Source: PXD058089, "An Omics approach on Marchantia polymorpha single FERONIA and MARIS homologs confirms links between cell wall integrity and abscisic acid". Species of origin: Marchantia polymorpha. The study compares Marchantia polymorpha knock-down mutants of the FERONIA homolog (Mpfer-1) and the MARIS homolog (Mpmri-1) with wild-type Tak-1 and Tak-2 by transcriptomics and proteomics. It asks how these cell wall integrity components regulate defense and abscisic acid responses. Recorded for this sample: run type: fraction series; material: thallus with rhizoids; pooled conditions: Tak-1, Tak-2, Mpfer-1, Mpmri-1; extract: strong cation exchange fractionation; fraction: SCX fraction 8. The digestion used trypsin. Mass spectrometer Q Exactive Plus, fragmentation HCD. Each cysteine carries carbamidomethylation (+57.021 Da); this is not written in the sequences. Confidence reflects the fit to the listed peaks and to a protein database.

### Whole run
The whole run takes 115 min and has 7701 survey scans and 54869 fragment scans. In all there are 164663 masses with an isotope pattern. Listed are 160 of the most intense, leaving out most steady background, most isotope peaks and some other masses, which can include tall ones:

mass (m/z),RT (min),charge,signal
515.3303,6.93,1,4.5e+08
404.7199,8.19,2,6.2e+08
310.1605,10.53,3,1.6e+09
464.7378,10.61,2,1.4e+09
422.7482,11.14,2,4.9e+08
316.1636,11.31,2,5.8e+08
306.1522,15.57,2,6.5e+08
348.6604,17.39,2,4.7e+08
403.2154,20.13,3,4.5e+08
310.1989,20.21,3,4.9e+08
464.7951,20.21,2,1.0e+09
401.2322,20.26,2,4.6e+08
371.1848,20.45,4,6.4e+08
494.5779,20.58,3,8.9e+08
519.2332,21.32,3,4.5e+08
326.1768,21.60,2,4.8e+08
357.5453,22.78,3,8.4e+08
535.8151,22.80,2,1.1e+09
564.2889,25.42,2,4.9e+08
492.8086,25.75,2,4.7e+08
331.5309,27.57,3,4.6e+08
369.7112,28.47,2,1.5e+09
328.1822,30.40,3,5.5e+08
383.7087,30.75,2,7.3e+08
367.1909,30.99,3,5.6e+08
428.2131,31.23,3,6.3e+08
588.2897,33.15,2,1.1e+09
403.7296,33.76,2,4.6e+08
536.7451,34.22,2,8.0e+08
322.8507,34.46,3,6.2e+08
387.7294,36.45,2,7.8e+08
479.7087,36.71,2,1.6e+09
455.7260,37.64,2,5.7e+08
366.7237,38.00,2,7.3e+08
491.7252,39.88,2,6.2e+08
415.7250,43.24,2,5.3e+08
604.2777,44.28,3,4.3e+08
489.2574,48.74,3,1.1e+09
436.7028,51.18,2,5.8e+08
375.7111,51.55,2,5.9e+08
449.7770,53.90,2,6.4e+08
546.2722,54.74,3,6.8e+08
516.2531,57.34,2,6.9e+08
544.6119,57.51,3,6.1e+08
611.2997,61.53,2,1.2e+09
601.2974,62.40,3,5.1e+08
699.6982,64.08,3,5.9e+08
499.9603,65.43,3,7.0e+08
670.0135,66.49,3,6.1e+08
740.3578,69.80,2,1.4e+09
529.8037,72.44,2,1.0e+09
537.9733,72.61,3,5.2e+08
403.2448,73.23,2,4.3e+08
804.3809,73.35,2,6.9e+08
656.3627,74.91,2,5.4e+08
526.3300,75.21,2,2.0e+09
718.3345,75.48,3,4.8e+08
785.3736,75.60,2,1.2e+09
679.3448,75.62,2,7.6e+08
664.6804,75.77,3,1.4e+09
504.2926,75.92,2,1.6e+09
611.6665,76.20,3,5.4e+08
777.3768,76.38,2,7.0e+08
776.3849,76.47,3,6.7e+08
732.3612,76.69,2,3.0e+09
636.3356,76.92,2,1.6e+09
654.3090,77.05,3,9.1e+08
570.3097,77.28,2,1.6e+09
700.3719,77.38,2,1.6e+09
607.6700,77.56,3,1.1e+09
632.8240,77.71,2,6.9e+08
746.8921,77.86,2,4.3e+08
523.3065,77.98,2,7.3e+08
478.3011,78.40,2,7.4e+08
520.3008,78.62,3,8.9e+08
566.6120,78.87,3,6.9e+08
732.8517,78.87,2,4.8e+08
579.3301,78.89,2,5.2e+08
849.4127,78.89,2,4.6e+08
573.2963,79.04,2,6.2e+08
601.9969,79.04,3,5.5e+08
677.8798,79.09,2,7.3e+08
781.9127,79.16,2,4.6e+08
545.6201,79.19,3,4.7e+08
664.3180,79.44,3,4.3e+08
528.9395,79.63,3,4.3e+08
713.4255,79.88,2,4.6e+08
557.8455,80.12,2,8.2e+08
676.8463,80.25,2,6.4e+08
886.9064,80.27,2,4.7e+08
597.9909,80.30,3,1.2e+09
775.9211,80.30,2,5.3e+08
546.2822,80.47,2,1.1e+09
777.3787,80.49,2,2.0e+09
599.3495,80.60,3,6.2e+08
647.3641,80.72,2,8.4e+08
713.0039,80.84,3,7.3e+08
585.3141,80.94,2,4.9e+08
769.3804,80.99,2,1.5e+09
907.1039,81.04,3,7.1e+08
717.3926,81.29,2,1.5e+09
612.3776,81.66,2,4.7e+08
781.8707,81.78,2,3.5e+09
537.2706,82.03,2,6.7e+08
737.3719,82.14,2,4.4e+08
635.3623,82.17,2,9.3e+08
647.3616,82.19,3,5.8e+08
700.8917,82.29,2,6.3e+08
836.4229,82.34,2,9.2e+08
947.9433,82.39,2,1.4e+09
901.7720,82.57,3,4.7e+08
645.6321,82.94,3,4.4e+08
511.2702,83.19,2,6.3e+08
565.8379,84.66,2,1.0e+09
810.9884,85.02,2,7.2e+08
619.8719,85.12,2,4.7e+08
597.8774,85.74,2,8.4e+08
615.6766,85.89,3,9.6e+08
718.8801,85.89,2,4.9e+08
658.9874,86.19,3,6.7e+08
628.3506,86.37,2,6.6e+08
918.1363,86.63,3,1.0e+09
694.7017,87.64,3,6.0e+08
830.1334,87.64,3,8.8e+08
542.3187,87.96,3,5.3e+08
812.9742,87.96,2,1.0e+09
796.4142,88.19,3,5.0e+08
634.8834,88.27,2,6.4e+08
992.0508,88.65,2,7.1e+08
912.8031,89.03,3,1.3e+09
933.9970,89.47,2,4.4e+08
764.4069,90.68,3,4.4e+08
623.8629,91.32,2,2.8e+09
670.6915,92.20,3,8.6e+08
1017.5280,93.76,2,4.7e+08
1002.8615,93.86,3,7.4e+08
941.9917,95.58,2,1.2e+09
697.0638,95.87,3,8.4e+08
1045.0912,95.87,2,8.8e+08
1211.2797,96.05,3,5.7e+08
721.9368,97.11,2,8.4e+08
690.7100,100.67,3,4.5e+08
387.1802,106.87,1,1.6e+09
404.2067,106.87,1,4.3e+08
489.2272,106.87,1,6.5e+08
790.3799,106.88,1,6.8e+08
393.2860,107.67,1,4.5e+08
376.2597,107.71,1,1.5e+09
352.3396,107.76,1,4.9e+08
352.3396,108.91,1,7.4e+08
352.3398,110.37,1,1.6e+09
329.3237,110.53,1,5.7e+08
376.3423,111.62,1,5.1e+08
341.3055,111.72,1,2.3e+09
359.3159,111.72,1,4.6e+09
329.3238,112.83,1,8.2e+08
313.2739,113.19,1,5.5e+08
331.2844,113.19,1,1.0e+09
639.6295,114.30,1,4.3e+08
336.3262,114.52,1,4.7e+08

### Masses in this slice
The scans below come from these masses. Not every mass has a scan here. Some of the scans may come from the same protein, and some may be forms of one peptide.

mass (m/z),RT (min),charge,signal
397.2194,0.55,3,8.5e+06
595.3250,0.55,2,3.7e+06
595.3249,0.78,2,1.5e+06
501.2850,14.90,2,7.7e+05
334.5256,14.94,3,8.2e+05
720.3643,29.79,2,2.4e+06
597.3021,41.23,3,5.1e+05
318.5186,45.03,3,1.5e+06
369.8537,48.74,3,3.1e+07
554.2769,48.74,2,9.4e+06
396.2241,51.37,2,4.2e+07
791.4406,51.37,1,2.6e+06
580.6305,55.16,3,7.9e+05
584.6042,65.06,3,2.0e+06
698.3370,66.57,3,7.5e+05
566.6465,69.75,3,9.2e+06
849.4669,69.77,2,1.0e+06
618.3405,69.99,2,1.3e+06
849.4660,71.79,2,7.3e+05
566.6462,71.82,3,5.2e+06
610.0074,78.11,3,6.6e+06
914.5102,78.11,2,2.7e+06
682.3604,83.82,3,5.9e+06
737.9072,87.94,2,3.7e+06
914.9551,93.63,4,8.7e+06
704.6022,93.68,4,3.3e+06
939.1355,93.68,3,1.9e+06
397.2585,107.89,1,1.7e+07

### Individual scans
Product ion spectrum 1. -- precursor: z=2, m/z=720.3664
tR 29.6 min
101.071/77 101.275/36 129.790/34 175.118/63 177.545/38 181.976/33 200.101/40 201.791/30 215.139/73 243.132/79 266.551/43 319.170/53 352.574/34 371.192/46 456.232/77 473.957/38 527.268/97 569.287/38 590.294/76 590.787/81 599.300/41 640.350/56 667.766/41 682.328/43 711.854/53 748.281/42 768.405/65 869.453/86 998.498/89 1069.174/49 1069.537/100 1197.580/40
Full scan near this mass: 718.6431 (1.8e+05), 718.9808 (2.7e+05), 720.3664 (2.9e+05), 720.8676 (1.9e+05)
ID: LEQAETQLAHSGR (high, 99%)
Peak annotations: immonium Q = 101.071 | y1 = 175.118 | int(QA) = 200.101 | a2 = 215.139 | b2 = 243.132 | y3 = 319.170 | b3 = 371.192 | y4 = 456.232 | y5 = 527.268 | y11-H2O^2 = 590.294 | y11-NH3^2 = 590.787 | y11^2 = 599.300 | y6 = 640.350 | precursor-NH3^2 = 711.854 | y7 = 768.405 | y8 = 869.453 | y9 = 998.498 | y10 = 1069.537 | y11 = 1197.580

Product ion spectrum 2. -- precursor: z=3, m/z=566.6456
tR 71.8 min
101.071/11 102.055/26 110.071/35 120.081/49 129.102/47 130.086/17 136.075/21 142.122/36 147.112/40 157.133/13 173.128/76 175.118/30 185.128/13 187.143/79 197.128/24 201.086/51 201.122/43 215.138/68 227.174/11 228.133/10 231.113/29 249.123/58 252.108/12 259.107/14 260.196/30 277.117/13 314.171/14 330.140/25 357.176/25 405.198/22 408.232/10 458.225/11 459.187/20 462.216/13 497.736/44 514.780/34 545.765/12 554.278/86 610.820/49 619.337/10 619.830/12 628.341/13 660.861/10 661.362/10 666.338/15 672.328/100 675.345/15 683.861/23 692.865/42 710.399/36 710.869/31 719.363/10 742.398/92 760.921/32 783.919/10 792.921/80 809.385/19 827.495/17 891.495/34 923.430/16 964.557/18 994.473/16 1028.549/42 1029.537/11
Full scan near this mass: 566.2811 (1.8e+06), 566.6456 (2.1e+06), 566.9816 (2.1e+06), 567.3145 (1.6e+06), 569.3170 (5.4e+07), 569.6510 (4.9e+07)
ID: ITVEQVHGLM(ox)SQVIK (high, 99%)
Peak annotations: immonium Q = 101.071 | immonium E = 102.055 | immonium H = 110.071 | y1-H2O = 129.102 | y1-NH3 = 130.086 | y1 = 147.112 | int(TV-CO) = 173.128 | a2 = 187.143 | b2-H2O = 197.128 | int(TV) = 201.122 | b2 = 215.138 | int(QV) = 228.133 | y2 = 260.196 | int(VEQ) = 357.176 | int(TVEQ) = 458.225 | y9^2 = 514.780 | b5-NH3 = 554.278 | y11-H2O^2 = 619.337 | y11-NH3^2 = 619.830 | y11^2 = 628.341 | y12-CH4SO^2 = 660.861 | y12-CH4SO^2 M+1 = 661.362 | y12-H2O^2 = 683.861 | y12^2 = 692.865 | y13-CH4SO^2 = 710.399 | b13-H2O^2 = 710.869 | y13^2 = 742.398 | y14-CH4SO^2 = 760.921 | y14-H2O^2 = 783.919 | y14^2 = 792.921 | y8-CH4SO = 827.495 | y8 = 891.495 | y9-CH4SO = 964.557 | y9 = 1028.549

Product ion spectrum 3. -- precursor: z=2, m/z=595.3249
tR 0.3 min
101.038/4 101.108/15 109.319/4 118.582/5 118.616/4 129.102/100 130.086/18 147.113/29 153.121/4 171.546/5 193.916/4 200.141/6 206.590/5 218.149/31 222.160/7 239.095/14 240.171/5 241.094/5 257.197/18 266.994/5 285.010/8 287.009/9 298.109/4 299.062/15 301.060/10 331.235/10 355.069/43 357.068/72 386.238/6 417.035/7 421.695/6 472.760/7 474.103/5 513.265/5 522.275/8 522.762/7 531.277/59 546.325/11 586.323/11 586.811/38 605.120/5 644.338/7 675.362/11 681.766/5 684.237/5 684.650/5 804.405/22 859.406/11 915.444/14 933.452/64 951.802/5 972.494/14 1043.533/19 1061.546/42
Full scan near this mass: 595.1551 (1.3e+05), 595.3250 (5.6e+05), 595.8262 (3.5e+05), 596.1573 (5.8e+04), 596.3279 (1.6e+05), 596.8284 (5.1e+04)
ID: KKEEESQLAK (high, 99%)
Peak annotations: a1 = 101.108 | y1-H2O = 129.102 | y1-NH3 = 130.086 | y1 = 147.113 | y2 = 218.149 | b2-NH3 = 240.171 | b2 = 257.197 | y3 = 331.235 | b3 = 386.238 | b7-NH3^2 = 421.695 | b9-H2O^2 = 513.265 | b9^2 = 522.275 | y9-NH3^2 = 522.762 | y9^2 = 531.277 | y5 = 546.325 | precursor-H2O^2 = 586.323 | precursor-NH3^2 = 586.811 | y6 = 675.362 | y7 = 804.405 | b7 = 859.406 | y8-H2O = 915.444 | y8 = 933.452 | b8 = 972.494 | b9 = 1043.533 | y9 = 1061.546

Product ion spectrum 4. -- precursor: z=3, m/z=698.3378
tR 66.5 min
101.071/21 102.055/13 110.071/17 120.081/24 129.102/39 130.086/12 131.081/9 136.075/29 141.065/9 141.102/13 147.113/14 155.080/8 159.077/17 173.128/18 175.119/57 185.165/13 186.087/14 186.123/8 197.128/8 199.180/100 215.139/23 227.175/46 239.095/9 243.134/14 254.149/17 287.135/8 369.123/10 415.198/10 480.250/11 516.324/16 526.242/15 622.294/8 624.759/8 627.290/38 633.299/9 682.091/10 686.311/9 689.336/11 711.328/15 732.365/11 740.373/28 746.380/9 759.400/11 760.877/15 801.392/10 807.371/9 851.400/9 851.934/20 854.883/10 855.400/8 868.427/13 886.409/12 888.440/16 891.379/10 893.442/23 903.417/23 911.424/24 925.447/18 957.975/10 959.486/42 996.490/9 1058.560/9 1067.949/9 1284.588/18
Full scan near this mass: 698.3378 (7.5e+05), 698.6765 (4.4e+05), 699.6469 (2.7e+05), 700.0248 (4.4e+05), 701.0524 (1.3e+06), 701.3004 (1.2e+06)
ID: ASLGTLEHSSNQQLTMGYR (high, 99%)
Peak annotations: immonium Q = 101.071 | immonium E = 102.055 | immonium H = 110.071 | a2 = 131.081 | immonium Y = 136.075 | b2-H2O = 141.065 | b2 = 159.077 | y1 = 175.119 | b3-H2O = 254.149 | y4 = 526.242 | y5 = 627.290 | y12^2 = 711.328 | y6 = 740.373 | y7-NH3 = 851.400 | y7 = 868.427 | y16^2 = 911.424 | y8 = 996.490 | y11 = 1284.588

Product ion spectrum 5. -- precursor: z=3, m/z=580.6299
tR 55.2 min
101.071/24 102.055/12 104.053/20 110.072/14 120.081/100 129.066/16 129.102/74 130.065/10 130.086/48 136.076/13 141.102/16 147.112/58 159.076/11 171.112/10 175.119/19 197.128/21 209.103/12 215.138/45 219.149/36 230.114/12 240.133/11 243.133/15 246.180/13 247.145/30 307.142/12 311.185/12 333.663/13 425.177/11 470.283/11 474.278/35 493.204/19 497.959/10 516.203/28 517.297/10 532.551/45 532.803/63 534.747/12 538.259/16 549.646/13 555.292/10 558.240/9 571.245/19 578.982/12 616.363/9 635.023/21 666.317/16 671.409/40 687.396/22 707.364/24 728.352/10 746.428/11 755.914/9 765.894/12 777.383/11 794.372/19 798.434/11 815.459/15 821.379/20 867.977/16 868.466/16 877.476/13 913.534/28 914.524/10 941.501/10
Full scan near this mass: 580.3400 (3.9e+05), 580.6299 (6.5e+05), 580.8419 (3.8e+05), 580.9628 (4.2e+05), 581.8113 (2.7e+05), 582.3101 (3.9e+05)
ID: AHTDLQQMQAVQIEK (high, 99%)
Peak annotations: immonium Q = 101.071 | immonium E = 102.055 | immonium M = 104.053 | immonium H = 110.072 | y1-H2O = 129.102 | y1-NH3 = 130.086 | y1 = 147.112 | b2 = 209.103 | b6^2 = 333.663 | b4 = 425.177 | y4 = 517.297 | b5 = 538.259 | y5 = 616.363 | b6 = 666.317 | y6 = 687.396 | y12-NH3^2 = 707.364 | b7 = 794.372 | y7-NH3 = 798.434 | y7 = 815.459

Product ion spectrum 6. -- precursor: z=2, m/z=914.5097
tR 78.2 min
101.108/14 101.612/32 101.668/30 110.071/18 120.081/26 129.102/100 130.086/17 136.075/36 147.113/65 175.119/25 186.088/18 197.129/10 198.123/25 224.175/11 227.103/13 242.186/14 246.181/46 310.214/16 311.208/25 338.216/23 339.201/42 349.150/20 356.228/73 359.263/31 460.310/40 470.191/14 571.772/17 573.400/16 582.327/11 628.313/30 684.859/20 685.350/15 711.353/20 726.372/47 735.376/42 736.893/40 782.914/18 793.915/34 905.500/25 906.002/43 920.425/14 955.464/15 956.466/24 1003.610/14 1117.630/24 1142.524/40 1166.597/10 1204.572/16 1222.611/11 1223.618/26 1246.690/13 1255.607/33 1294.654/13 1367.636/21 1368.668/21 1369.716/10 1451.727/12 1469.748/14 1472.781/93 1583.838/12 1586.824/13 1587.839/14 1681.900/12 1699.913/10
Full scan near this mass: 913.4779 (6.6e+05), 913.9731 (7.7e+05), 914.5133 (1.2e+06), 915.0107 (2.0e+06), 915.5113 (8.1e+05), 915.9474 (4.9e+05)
ID: KLNPEENSTEILTLVK (high, 99%)
Peak annotations: a1 = 101.108 | y1-H2O = 129.102 | y1-NH3 = 130.086 | y1 = 147.113 | b2-H2O = 224.175 | int(PE) = 227.103 | b2 = 242.186 | y2 = 246.181 | b3-H2O = 338.216 | b3-NH3 = 339.201 | b3 = 356.228 | y3 = 359.263 | y4 = 460.310 | int(NPEE) = 470.191 | b10^2 = 571.772 | y5 = 573.400 | b5 = 582.327 | b11^2 = 628.313 | b12^2 = 684.859 | b6 = 711.353 | b13-H2O^2 = 726.372 | b13^2 = 735.376 | y13^2 = 736.893 | b14-H2O^2 = 782.914 | y14^2 = 793.915 | precursor-H2O^2 = 905.500 | precursor-NH3^2 = 906.002 | y9 = 1003.610 | y10 = 1117.630 | b10 = 1142.524 | y11 = 1246.690 | b11 = 1255.607 | b13-H2O = 1451.727 | b13 = 1469.748 | y13 = 1472.781 | y14 = 1586.824 | y14 M+1 = 1587.839 | b15 = 1681.900 | y15 = 1699.913

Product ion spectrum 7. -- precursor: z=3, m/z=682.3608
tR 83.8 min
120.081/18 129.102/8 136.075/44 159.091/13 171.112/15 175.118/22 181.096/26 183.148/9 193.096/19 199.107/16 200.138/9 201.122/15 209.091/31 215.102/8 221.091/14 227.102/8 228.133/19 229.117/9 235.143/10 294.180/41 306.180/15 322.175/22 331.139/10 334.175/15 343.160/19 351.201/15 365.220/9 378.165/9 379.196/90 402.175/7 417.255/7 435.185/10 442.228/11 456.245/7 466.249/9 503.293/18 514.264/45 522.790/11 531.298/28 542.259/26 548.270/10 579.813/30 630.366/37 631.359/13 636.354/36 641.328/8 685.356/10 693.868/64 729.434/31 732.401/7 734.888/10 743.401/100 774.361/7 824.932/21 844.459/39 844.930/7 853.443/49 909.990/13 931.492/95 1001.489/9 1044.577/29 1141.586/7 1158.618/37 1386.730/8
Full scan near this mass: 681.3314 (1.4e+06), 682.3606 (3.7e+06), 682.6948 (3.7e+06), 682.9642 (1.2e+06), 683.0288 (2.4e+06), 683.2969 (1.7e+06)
ID: EPLGYVDINLSDVVNNKR (high, 99%)
Peak annotations: immonium Y = 136.075 | int(LG) = 171.112 | y1 = 175.118 | int(GY-CO) = 193.096 | a2 = 199.107 | int(IN-CO) = 200.138 | int(LS) = 201.122 | b2-H2O = 209.091 | int(VD) = 215.102 | int(GY) = 221.091 | b2 = 227.102 | int(IN) = 228.133 | int(DI) = 229.117 | b3-H2O = 322.175 | int(LGY) = 334.175 | int(DIN) = 343.160 | y6^2 = 365.220 | int(YVD) = 378.165 | b4-H2O = 379.196 | y3 = 417.255 | int(GYVD) = 435.185 | int(VDIN) = 442.228 | int(DINL) = 456.245 | y8^2 = 466.249 | y9^2 = 522.790 | y4 = 531.298 | b5-H2O = 542.259 | y10^2 = 579.813 | y5 = 630.366 | y11^2 = 636.354 | b6-H2O = 641.328 | y12-NH3^2 = 685.356 | y12^2 = 693.868 | y6 = 729.434 | y13-NH3^2 = 734.888 | y13^2 = 743.401 | b7 = 774.361 | y14^2 = 824.932 | y7 = 844.459 | y15-NH3^2 = 844.930 | y15^2 = 853.443 | y16^2 = 909.990 | y8 = 931.492 | b9 = 1001.489 | y9 = 1044.577 | y10-NH3 = 1141.586 | y10 = 1158.618 | y12 = 1386.730

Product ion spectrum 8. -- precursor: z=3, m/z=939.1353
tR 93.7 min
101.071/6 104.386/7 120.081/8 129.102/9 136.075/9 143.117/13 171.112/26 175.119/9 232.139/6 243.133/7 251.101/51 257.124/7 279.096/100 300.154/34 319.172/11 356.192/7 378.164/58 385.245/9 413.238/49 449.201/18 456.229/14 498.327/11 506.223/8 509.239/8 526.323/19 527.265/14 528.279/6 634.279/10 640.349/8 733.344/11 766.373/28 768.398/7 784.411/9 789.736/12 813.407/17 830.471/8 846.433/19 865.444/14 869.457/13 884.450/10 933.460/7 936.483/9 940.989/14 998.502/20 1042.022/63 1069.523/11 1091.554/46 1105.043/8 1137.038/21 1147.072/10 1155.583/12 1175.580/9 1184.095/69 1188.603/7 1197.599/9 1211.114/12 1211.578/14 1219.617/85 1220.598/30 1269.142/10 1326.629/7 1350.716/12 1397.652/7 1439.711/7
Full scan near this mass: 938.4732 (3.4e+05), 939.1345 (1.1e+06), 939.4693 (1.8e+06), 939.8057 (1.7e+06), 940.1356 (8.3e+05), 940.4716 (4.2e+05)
Relative to scan 1, this peptide measures about 1375.67 Da heavier. Shared peaks include scan 1's y4, y5, y6, y7, y8, y9, y10 and y11.
ID: DYVAGQVSDLAEKLEQAETQLAHSGR (high, 99%)
Peak annotations: immonium Q = 101.071 | immonium Y = 136.075 | int(VA-CO) = 143.117 | int(VA) = 171.112 | y1 = 175.119 | y2 = 232.139 | int(LE) = 243.133 | a2 = 251.101 | int(AGQ) = 257.124 | b2 = 279.096 | int(DLA) = 300.154 | y3 = 319.172 | int(VAGQ) = 356.192 | b3 = 378.164 | b4 = 449.201 | y4 = 456.229 | b5 = 506.223 | y5 = 527.265 | b6 = 634.279 | y6 = 640.349 | b7 = 733.344 | y7 = 768.398 | y14^2 = 784.411 | y23^3 = 813.407 | y24^3 = 846.433 | y8 = 869.457 | y16^2 = 884.450 | precursor-NH3^3 = 933.460 | y17^2 = 940.989 | y9 = 998.502 | y19^2 = 1042.022 | y10 = 1069.523 | y20^2 = 1091.554 | y21-NH3^2 = 1147.072 | y21^2 = 1155.583 | y22-NH3^2 = 1175.580 | y22^2 = 1184.095 | y11 = 1197.599 | y23-NH3^2 = 1211.114 | y23^2 = 1219.617 | y24^2 = 1269.142 | y12 = 1326.629 | y13 = 1439.711

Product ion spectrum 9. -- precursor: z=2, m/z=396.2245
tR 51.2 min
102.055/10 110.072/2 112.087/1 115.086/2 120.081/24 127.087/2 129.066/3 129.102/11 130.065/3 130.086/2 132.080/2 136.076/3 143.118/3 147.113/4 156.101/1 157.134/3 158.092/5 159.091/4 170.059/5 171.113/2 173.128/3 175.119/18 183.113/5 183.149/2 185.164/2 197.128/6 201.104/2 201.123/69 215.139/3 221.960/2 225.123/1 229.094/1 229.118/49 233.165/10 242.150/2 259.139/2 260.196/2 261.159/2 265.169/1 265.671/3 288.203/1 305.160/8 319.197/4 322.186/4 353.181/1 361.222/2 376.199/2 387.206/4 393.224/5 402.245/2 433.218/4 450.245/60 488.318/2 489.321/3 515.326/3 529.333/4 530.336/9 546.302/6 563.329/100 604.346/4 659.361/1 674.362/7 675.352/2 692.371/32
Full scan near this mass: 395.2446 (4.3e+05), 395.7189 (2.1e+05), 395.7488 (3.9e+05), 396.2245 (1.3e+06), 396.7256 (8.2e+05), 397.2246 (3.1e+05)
ID: VEIGAFR (high, 99%)
Peak annotations: immonium E = 102.055 | immonium R-NH3 = 112.087 | immonium F = 120.081 | int(GA) = 129.066 | int(IG-CO) = 143.118 | y1-NH3 = 158.092 | int(IG) = 171.113 | y1 = 175.119 | a2 = 201.123 | b2 = 229.118 | int(IGA) = 242.150 | y2-NH3 = 305.160 | y2 = 322.186 | y3-NH3 = 376.199 | y3 = 393.224 | y4-NH3 = 433.218 | y4 = 450.245 | y5-NH3 = 546.302 | y5 = 563.329 | y6-H2O = 674.362 | y6 = 692.371

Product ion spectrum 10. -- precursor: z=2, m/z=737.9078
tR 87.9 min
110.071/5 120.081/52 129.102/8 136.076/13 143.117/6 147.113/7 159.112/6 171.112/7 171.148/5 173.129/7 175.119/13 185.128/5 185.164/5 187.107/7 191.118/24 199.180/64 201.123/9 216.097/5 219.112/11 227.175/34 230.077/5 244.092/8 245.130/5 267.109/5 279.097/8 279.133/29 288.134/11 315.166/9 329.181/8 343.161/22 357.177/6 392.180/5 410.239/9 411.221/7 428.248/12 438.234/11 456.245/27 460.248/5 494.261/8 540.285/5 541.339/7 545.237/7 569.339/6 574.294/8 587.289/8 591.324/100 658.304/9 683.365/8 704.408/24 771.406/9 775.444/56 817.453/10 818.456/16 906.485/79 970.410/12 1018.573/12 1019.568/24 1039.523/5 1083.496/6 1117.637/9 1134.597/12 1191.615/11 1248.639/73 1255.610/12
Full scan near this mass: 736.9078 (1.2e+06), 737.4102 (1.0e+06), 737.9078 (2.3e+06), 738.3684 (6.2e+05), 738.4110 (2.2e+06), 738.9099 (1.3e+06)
ID: LLGGDIMAIPGVYR (high, 99%)
Peak annotations: immonium Y = 136.076 | int(LG-CO) = 143.117 | int(LG) = 171.112 | y1 = 175.119 | int(AI) = 185.128 | a2 = 199.180 | b2 = 227.175 | int(GGD) = 230.077 | int(IM) = 245.130 | int(LGGD) = 343.161 | a5 = 428.248 | b5-H2O = 438.234 | b5 = 456.245 | y5-NH3 = 574.294 | y5 = 591.324 | y6 = 704.408 | b8 = 771.406 | y7 = 775.444 | y8 = 906.485 | y9 = 1019.568 | y10 = 1134.597 | y11 = 1191.615 | y12 = 1248.639

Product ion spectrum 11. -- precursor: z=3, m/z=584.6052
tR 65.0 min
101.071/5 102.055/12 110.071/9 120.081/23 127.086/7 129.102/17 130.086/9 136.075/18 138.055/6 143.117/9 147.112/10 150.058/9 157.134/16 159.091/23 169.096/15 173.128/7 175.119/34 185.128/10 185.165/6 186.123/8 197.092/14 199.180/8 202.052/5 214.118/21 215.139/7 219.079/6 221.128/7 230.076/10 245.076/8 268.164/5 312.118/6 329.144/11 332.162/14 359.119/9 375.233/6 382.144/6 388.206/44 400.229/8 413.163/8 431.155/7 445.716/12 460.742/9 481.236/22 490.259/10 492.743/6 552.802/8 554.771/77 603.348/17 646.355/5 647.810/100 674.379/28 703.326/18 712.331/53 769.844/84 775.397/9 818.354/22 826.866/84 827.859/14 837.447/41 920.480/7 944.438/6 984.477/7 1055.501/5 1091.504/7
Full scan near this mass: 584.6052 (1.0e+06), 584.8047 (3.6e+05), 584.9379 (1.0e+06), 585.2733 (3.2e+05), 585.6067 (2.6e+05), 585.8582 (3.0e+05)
ID: VNDEWFADEESVRR (high, 99%)
Peak annotations: immonium E = 102.055 | immonium F = 120.081 | immonium W = 159.091 | y1 = 175.119 | a2 = 186.123 | b2-NH3 = 197.092 | b2 = 214.118 | int(ND) = 230.076 | int(DE) = 245.076 | b3-NH3 = 312.118 | b3 = 329.144 | int(NDE) = 359.119 | y6^2 = 388.206 | int(DEW) = 431.155 | y7^2 = 445.716 | y8^2 = 481.236 | y9^2 = 554.771 | y5 = 646.355 | y10^2 = 647.810 | y11-H2O^2 = 703.326 | y11^2 = 712.331 | y12^2 = 769.844 | y6 = 775.397 | y13-NH3^2 = 818.354 | y13^2 = 826.866 | y8-NH3 = 944.438 | y9-NH3 = 1091.504

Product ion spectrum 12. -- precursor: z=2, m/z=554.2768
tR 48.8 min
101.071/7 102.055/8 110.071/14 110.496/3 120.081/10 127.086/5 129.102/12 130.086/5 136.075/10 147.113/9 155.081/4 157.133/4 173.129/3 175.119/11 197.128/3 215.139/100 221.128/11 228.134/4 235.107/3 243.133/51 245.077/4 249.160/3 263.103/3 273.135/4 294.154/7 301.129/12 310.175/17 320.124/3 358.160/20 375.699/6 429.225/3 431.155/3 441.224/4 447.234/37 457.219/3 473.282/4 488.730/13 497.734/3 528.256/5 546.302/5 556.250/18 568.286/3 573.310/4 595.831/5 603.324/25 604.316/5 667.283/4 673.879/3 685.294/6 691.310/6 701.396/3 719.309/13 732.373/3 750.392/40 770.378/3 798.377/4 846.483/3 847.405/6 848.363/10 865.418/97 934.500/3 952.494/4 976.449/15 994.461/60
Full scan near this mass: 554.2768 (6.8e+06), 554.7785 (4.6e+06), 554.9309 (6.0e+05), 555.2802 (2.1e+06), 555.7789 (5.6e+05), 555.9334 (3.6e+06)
ID: IEDFGVHYK (high, 99%)
Peak annotations: immonium E = 102.055 | immonium H = 110.071 | immonium F = 120.081 | y1-H2O = 129.102 | y1-NH3 = 130.086 | immonium Y = 136.075 | y1 = 147.113 | a2 = 215.139 | int(DF-CO) = 235.107 | b2 = 243.133 | int(ED) = 245.077 | int(DF) = 263.103 | int(HY-CO) = 273.135 | int(GVH) = 294.154 | int(HY) = 301.129 | y2 = 310.175 | int(DFG) = 320.124 | b3 = 358.160 | y6^2 = 375.699 | y3-H2O = 429.225 | int(FGVH) = 441.224 | y3 = 447.234 | int(GVHY) = 457.219 | y8-H2O^2 = 488.730 | y8^2 = 497.734 | y4 = 546.302 | y5 = 603.324 | y6 = 750.392 | a7 = 770.378 | b7 = 798.377 | y7-H2O = 847.405 | y7 = 865.418 | y8-H2O = 976.449 | y8 = 994.461

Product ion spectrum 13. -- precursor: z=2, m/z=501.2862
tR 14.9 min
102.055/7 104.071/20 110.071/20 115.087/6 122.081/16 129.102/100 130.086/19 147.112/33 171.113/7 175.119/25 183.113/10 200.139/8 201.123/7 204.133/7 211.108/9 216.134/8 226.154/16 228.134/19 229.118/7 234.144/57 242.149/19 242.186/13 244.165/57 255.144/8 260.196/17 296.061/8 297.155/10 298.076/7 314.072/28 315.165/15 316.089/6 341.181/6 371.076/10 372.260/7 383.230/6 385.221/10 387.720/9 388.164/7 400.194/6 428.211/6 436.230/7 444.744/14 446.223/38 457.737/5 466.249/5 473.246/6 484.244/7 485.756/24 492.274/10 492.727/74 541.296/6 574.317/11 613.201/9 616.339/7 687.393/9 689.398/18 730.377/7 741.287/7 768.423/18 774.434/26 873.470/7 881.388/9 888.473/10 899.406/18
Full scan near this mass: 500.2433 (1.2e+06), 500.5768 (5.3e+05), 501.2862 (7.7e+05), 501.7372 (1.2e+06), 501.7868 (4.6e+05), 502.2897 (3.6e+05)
ID: LNSLKPDSK (high, 99%)
Peak annotations: y1-H2O = 129.102 | y1-NH3 = 130.086 | y1 = 147.112 | a2 = 200.139 | b2-NH3 = 211.108 | y2-H2O = 216.134 | b2 = 228.134 | y2 = 234.144 | b3-H2O = 297.155 | b3 = 315.165 | int(KPD) = 341.181 | y7^2 = 387.720 | y4-H2O = 428.211 | y8-NH3^2 = 436.230 | y8^2 = 444.744 | y4 = 446.223 | precursor-H2O^2 = 492.274 | y5 = 574.317 | b7 = 768.423 | y7 = 774.434 | y8 = 888.473

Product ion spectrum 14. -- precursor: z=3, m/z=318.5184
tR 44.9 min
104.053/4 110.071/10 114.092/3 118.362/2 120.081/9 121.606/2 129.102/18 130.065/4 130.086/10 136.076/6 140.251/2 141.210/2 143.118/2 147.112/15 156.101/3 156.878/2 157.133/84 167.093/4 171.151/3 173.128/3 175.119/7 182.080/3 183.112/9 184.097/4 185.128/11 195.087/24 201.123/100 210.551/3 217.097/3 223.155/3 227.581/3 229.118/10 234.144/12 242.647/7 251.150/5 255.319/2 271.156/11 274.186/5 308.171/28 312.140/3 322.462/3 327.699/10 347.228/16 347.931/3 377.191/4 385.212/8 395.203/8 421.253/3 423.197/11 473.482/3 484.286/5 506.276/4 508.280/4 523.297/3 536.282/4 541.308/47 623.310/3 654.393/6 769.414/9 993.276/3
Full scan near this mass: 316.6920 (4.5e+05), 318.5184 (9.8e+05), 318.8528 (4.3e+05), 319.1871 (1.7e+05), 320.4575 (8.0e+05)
ID: AIDLGHLSK (high, 99%)
Peak annotations: immonium H = 110.071 | y1-H2O = 129.102 | y1-NH3 = 130.086 | y1 = 147.112 | a2 = 157.133 | int(GH-CO) = 167.093 | int(LS-CO) = 173.128 | int(LS-H2O) = 183.112 | b2 = 185.128 | int(GH) = 195.087 | int(LS) = 201.123 | int(HL-CO) = 223.155 | int(ID) = 229.118 | y2 = 234.144 | y4^2 = 242.647 | int(HL) = 251.150 | y5^2 = 271.156 | int(LGH) = 308.171 | y6^2 = 327.699 | y3 = 347.228 | y7^2 = 385.212 | int(GHLS) = 395.203 | int(LGHL) = 421.253 | int(DLGH) = 423.197 | y4 = 484.286 | y5-H2O = 523.297 | y5 = 541.308 | y6 = 654.393 | y7 = 769.414

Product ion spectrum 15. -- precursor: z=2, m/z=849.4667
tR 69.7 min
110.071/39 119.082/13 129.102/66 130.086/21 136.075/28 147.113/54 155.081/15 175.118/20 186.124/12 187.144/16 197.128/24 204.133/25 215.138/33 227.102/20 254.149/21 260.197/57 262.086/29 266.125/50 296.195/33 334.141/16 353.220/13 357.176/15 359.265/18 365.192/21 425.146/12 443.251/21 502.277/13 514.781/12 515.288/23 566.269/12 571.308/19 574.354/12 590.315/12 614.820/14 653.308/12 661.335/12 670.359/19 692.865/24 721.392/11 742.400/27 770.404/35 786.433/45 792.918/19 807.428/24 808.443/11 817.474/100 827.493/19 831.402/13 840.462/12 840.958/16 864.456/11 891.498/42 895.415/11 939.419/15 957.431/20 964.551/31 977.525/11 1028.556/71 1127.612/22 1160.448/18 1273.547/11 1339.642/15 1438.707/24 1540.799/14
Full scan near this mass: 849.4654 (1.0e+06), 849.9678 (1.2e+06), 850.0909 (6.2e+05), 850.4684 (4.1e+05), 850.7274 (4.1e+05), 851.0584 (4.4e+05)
Same neutral mass as scan 2, in a different charge state, but 2 min earlier. Shared peaks include that scan's y1, y2, y8, y9, y9^2, y12^2, y13^2 and y14^2.
ID: ITVEQVHGLM(ox)SQVIK (high, 99%)
Peak annotations: immonium H = 110.071 | y1-H2O = 129.102 | y1-NH3 = 130.086 | y1 = 147.113 | a2 = 187.144 | b2-H2O = 197.128 | b2 = 215.138 | y2 = 260.197 | b3-H2O = 296.195 | int(VEQ) = 357.176 | y3 = 359.265 | int(QVH) = 365.192 | b4 = 443.251 | y9^2 = 514.781 | b5 = 571.308 | y5 = 574.354 | b12-H2O^2 = 661.335 | y12^2 = 692.865 | y6 = 721.392 | y13^2 = 742.400 | y14^2 = 792.918 | b7 = 807.428 | y8-CH4SO = 827.493 | precursor-H2O^2 = 840.462 | precursor-NH3^2 = 840.958 | b8 = 864.456 | y8 = 891.498 | y9-CH4SO = 964.551 | y9 = 1028.556 | y10 = 1127.612

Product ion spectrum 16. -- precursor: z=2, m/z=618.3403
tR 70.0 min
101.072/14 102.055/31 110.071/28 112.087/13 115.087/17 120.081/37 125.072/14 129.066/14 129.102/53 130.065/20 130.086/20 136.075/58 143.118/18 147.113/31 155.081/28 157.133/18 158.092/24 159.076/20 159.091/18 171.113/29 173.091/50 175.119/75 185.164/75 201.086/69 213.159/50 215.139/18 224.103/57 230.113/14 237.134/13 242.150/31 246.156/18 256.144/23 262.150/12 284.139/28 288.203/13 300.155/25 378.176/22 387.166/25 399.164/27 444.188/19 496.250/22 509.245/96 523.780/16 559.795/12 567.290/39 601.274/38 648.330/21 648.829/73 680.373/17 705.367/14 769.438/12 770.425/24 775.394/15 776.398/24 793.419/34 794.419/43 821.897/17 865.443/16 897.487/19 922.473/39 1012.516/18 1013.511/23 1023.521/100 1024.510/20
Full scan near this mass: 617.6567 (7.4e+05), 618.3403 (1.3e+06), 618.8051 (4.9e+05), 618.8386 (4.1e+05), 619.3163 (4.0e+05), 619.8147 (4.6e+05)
ID: VLTGANLASFSR (high, 99%)
Peak annotations: immonium R-NH3 = 112.087 | immonium F = 120.081 | y1-NH3 = 158.092 | y1 = 175.119 | a2 = 185.164 | b2 = 213.159 | int(TGA) = 230.113 | y2 = 262.150 | y4 = 496.250 | y11-H2O^2 = 559.795 | y5 = 567.290 | y6 = 680.373 | y7-H2O = 776.398 | y7 = 794.419 | y8 = 865.443 | y9 = 922.473 | y10 = 1023.521

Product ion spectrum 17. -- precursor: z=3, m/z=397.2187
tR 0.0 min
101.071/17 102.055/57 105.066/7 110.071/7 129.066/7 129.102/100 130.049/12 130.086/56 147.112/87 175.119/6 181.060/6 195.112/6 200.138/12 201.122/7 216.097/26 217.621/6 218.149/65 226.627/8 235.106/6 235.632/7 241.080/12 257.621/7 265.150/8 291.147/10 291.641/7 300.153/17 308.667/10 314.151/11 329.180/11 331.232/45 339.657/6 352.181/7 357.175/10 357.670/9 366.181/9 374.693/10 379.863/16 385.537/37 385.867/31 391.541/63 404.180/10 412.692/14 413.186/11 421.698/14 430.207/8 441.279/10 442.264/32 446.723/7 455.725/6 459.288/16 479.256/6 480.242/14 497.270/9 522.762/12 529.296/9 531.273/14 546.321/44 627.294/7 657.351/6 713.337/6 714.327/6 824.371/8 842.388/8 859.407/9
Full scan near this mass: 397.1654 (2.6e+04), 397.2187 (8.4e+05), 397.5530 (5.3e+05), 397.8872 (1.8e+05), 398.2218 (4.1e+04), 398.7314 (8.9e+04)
The same neutral mass as scan 3, at another charge and at about the same time. Recurring here: that scan's b7, y1, y2, y3, y5 and y9^2.
ID: KKEEESQLAK (high, 99%)
Peak annotations: immonium Q = 101.071 | immonium E = 102.055 | b2^2 = 129.102 | y1-NH3 = 130.086 | y1 = 147.112 | y2-H2O = 200.138 | y2-NH3 = 201.122 | int(SQ) = 216.097 | y2 = 218.149 | y5-NH3^2 = 265.150 | b5-NH3^2 = 314.151 | y6-H2O^2 = 329.180 | y3 = 331.232 | b6-H2O^2 = 357.175 | b6-NH3^2 = 357.670 | b6^2 = 366.181 | precursor-NH3^3 = 391.541 | b7-NH3^2 = 421.698 | b7^2 = 430.207 | y4-H2O = 441.279 | y4-NH3 = 442.264 | y4 = 459.288 | b4-H2O = 497.270 | y9-NH3^2 = 522.762 | y5-NH3 = 529.296 | y9^2 = 531.273 | y5 = 546.321 | b5-NH3 = 627.294 | y6-H2O = 657.351 | b6-H2O = 713.337 | b6-NH3 = 714.327 | b7-NH3 = 842.388 | b7 = 859.407

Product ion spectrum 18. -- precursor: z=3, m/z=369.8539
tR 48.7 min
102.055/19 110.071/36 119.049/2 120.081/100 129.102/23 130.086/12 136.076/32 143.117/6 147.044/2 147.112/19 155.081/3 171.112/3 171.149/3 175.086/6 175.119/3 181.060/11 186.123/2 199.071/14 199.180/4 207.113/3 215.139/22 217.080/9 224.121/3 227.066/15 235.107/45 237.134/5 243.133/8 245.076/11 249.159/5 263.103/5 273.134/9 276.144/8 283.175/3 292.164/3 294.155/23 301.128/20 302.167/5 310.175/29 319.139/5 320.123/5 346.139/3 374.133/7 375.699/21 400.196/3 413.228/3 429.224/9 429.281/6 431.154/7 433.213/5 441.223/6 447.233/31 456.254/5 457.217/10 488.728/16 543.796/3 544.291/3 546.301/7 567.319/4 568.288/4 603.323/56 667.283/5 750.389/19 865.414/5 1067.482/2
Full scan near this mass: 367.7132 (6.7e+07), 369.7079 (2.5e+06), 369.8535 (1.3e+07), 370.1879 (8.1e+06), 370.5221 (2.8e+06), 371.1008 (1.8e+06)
The same neutral mass as scan 12, at another charge and at about the same time. Recurring here: that scan's y1, y2, y3, y4, y5, y6, y6^2 and y7.
ID: IEDFGVHYK (high, 99%)
Peak annotations: immonium E = 102.055 | immonium H = 110.071 | immonium F = 120.081 | y1-H2O = 129.102 | y1-NH3 = 130.086 | immonium Y = 136.076 | y1 = 147.112 | a2 = 215.139 | int(ED-CO) = 217.080 | y3^2 = 224.121 | int(ED-H2O) = 227.066 | int(DF-CO) = 235.107 | int(VH) = 237.134 | b2 = 243.133 | int(ED) = 245.076 | int(DF) = 263.103 | int(HY-CO) = 273.134 | y2-H2O = 292.164 | int(GVH) = 294.155 | int(HY) = 301.128 | y5^2 = 302.167 | y2 = 310.175 | int(DFG) = 320.123 | y6^2 = 375.699 | int(VHY) = 400.196 | y3-H2O = 429.224 | y7^2 = 433.213 | int(FGVH) = 441.223 | y3 = 447.233 | int(GVHY) = 457.217 | y8-H2O^2 = 488.728 | y4 = 546.301 | y5 = 603.323 | y6 = 750.389 | y7 = 865.414

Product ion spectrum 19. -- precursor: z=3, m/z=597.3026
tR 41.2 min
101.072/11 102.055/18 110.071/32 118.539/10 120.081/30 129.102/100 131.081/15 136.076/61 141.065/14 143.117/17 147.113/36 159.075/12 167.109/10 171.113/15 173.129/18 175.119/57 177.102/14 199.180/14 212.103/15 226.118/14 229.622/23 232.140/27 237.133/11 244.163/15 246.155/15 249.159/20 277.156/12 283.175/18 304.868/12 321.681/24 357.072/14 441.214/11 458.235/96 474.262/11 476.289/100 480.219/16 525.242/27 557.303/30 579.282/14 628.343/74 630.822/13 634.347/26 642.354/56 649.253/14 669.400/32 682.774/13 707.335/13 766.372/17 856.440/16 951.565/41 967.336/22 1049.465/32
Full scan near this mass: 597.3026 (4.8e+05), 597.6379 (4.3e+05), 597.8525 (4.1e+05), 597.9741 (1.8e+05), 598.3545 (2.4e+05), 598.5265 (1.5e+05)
ID: VHGGEVQGGGNGLAVPEGR (high, 99%)
Peak annotations: immonium Q = 101.072 | immonium E = 102.055 | immonium H = 110.071 | y1 = 175.119 | y4^2 = 229.622 | y2 = 232.140 | b2 = 237.133 | y4-NH3 = 441.214 | y4 = 458.235 | b5 = 480.219 | b12^2 = 525.242 | y5 = 557.303 | b6 = 579.282 | y6 = 628.343 | b7 = 707.335 | b12 = 1049.465

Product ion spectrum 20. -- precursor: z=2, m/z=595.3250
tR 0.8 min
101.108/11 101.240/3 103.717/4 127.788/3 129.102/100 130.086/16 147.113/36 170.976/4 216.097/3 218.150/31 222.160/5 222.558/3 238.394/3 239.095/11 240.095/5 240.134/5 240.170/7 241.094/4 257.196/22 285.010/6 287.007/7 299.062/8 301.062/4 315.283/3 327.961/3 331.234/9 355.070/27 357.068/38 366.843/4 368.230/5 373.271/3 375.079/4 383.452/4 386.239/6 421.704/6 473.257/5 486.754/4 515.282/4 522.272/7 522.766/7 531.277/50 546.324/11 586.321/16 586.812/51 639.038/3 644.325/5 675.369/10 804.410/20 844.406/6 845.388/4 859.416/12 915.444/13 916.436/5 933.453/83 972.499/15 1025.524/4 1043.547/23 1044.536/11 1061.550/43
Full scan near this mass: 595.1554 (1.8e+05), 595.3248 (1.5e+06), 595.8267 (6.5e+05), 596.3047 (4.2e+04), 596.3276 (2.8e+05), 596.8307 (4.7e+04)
Same precursor as scan 3. Shared peaks include scan 3's y2, y3, y5, y6, y7, y8, y9 and y9^2.
ID: KKEEESQLAK (high, 99%)
Peak annotations: a1 = 101.108 | y1-H2O = 129.102 | y1-NH3 = 130.086 | y1 = 147.113 | int(SQ) = 216.097 | y2 = 218.150 | b2-NH3 = 240.170 | b2 = 257.196 | y3 = 331.234 | b3-H2O = 368.230 | b3 = 386.239 | b8^2 = 486.754 | b4 = 515.282 | b9^2 = 522.272 | y9-NH3^2 = 522.766 | y9^2 = 531.277 | y5 = 546.324 | precursor-H2O^2 = 586.321 | precursor-NH3^2 = 586.812 | b5 = 644.325 | y6 = 675.369 | y7 = 804.410 | b7 = 859.416 | y8-H2O = 915.444 | y8 = 933.453 | b8 = 972.499 | b9-H2O = 1025.524 | b9 = 1043.547 | y9 = 1061.550

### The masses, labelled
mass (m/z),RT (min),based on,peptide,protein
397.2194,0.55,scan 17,KKEEESQLAK,MPN domain-containing protein (A0A176W5B3)
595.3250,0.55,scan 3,KKEEESQLAK,MPN domain-containing protein (A0A176W5B3)
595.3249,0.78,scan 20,KKEEESQLAK,MPN domain-containing protein (A0A176W5B3)
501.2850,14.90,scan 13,LNSLKPDSK,SET domain-containing protein (A0A176W8Z6)
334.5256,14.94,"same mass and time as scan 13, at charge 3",LNSLKPDSK,SET domain-containing protein (A0A176W8Z6)
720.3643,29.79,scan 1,LEQAETQLAHSGR,MPN domain-containing protein (A0A176W5B3)
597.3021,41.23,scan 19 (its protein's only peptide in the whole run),VHGGEVQGGGNGLAVPEGR,WRKY19-like zinc finger domain-containing protein (A0A176WCA0) (rests on one peptide)
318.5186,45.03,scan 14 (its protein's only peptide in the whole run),AIDLGHLSK,Uncharacterized protein (A0A176VUC5) (rests on one peptide)
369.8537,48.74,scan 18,IEDFGVHYK,MPN domain-containing protein (A0A176W5B3)
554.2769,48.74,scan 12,IEDFGVHYK,MPN domain-containing protein (A0A176W5B3)
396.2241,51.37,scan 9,VEIGAFR,MPN domain-containing protein (A0A176W5B3)
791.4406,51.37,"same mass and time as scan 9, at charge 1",VEIGAFR,MPN domain-containing protein (A0A176W5B3)
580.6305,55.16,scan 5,AHTDLQQMQAVQIEK,RBR-type E3 ubiquitin transferase (A0A176WDC5)
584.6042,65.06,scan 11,VNDEWFADEESVRR,RBR-type E3 ubiquitin transferase (A0A176WDC5)
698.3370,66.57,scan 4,ASLGTLEHSSNQQLTMGYR,SET domain-containing protein (A0A176W8Z6)
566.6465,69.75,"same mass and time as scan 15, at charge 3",ITVEQVHGLM(ox)SQVIK,MPN domain-containing protein (A0A176W5B3)
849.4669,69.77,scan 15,ITVEQVHGLM(ox)SQVIK,MPN domain-containing protein (A0A176W5B3)
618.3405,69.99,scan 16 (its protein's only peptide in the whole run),VLTGANLASFSR,Pre-mRNA-splicing factor 38 (A0A2R6XFL4) (rests on one peptide)
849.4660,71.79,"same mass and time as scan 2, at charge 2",ITVEQVHGLM(ox)SQVIK,MPN domain-containing protein (A0A176W5B3)
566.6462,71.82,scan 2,ITVEQVHGLM(ox)SQVIK,MPN domain-containing protein (A0A176W5B3)
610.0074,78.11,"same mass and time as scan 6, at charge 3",KLNPEENSTEILTLVK,Plant synaptotagmin (A0A176WG74)
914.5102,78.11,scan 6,KLNPEENSTEILTLVK,Plant synaptotagmin (A0A176WG74)
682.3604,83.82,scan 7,EPLGYVDINLSDVVNNKR,Plant synaptotagmin (A0A176WG74)
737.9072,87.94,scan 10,LLGGDIMAIPGVYR,Plant synaptotagmin (A0A176WG74)
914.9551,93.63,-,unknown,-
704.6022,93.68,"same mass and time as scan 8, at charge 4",DYVAGQVSDLAEKLEQAETQLAHSGR,MPN domain-containing protein (A0A176W5B3)
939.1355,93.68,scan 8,DYVAGQVSDLAEKLEQAETQLAHSGR,MPN domain-containing protein (A0A176W5B3)
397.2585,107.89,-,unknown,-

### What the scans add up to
- Scans 1, 2, 3, 8, 9, 12, 15, 17, 18 and 20: 6 peptides of MPN domain-containing protein (AXG93_2515s1370, A0A176W5B3). These scans cover residues 206-212, 236-244, 285-310, 321-330 and 338-352 of its 381 residues.
- Scans 4 and 13: 2 peptides of SET domain-containing protein (AXG93_2255s1040, A0A176W8Z6). These scans cover residues 429-447 and 465-473 of its 487 residues.
- Scans 5 and 11: 2 peptides of RBR-type E3 ubiquitin transferase (AXG93_1629s1080, A0A176WDC5). These scans cover residues 104-117 and 399-413 of its 535 residues.
- Scans 6, 7 and 10: 3 peptides of Plant synaptotagmin (AXG93_4510s1180, A0A176WG74). These scans cover residues 211-224, 351-366 and 512-529 of its 553 residues.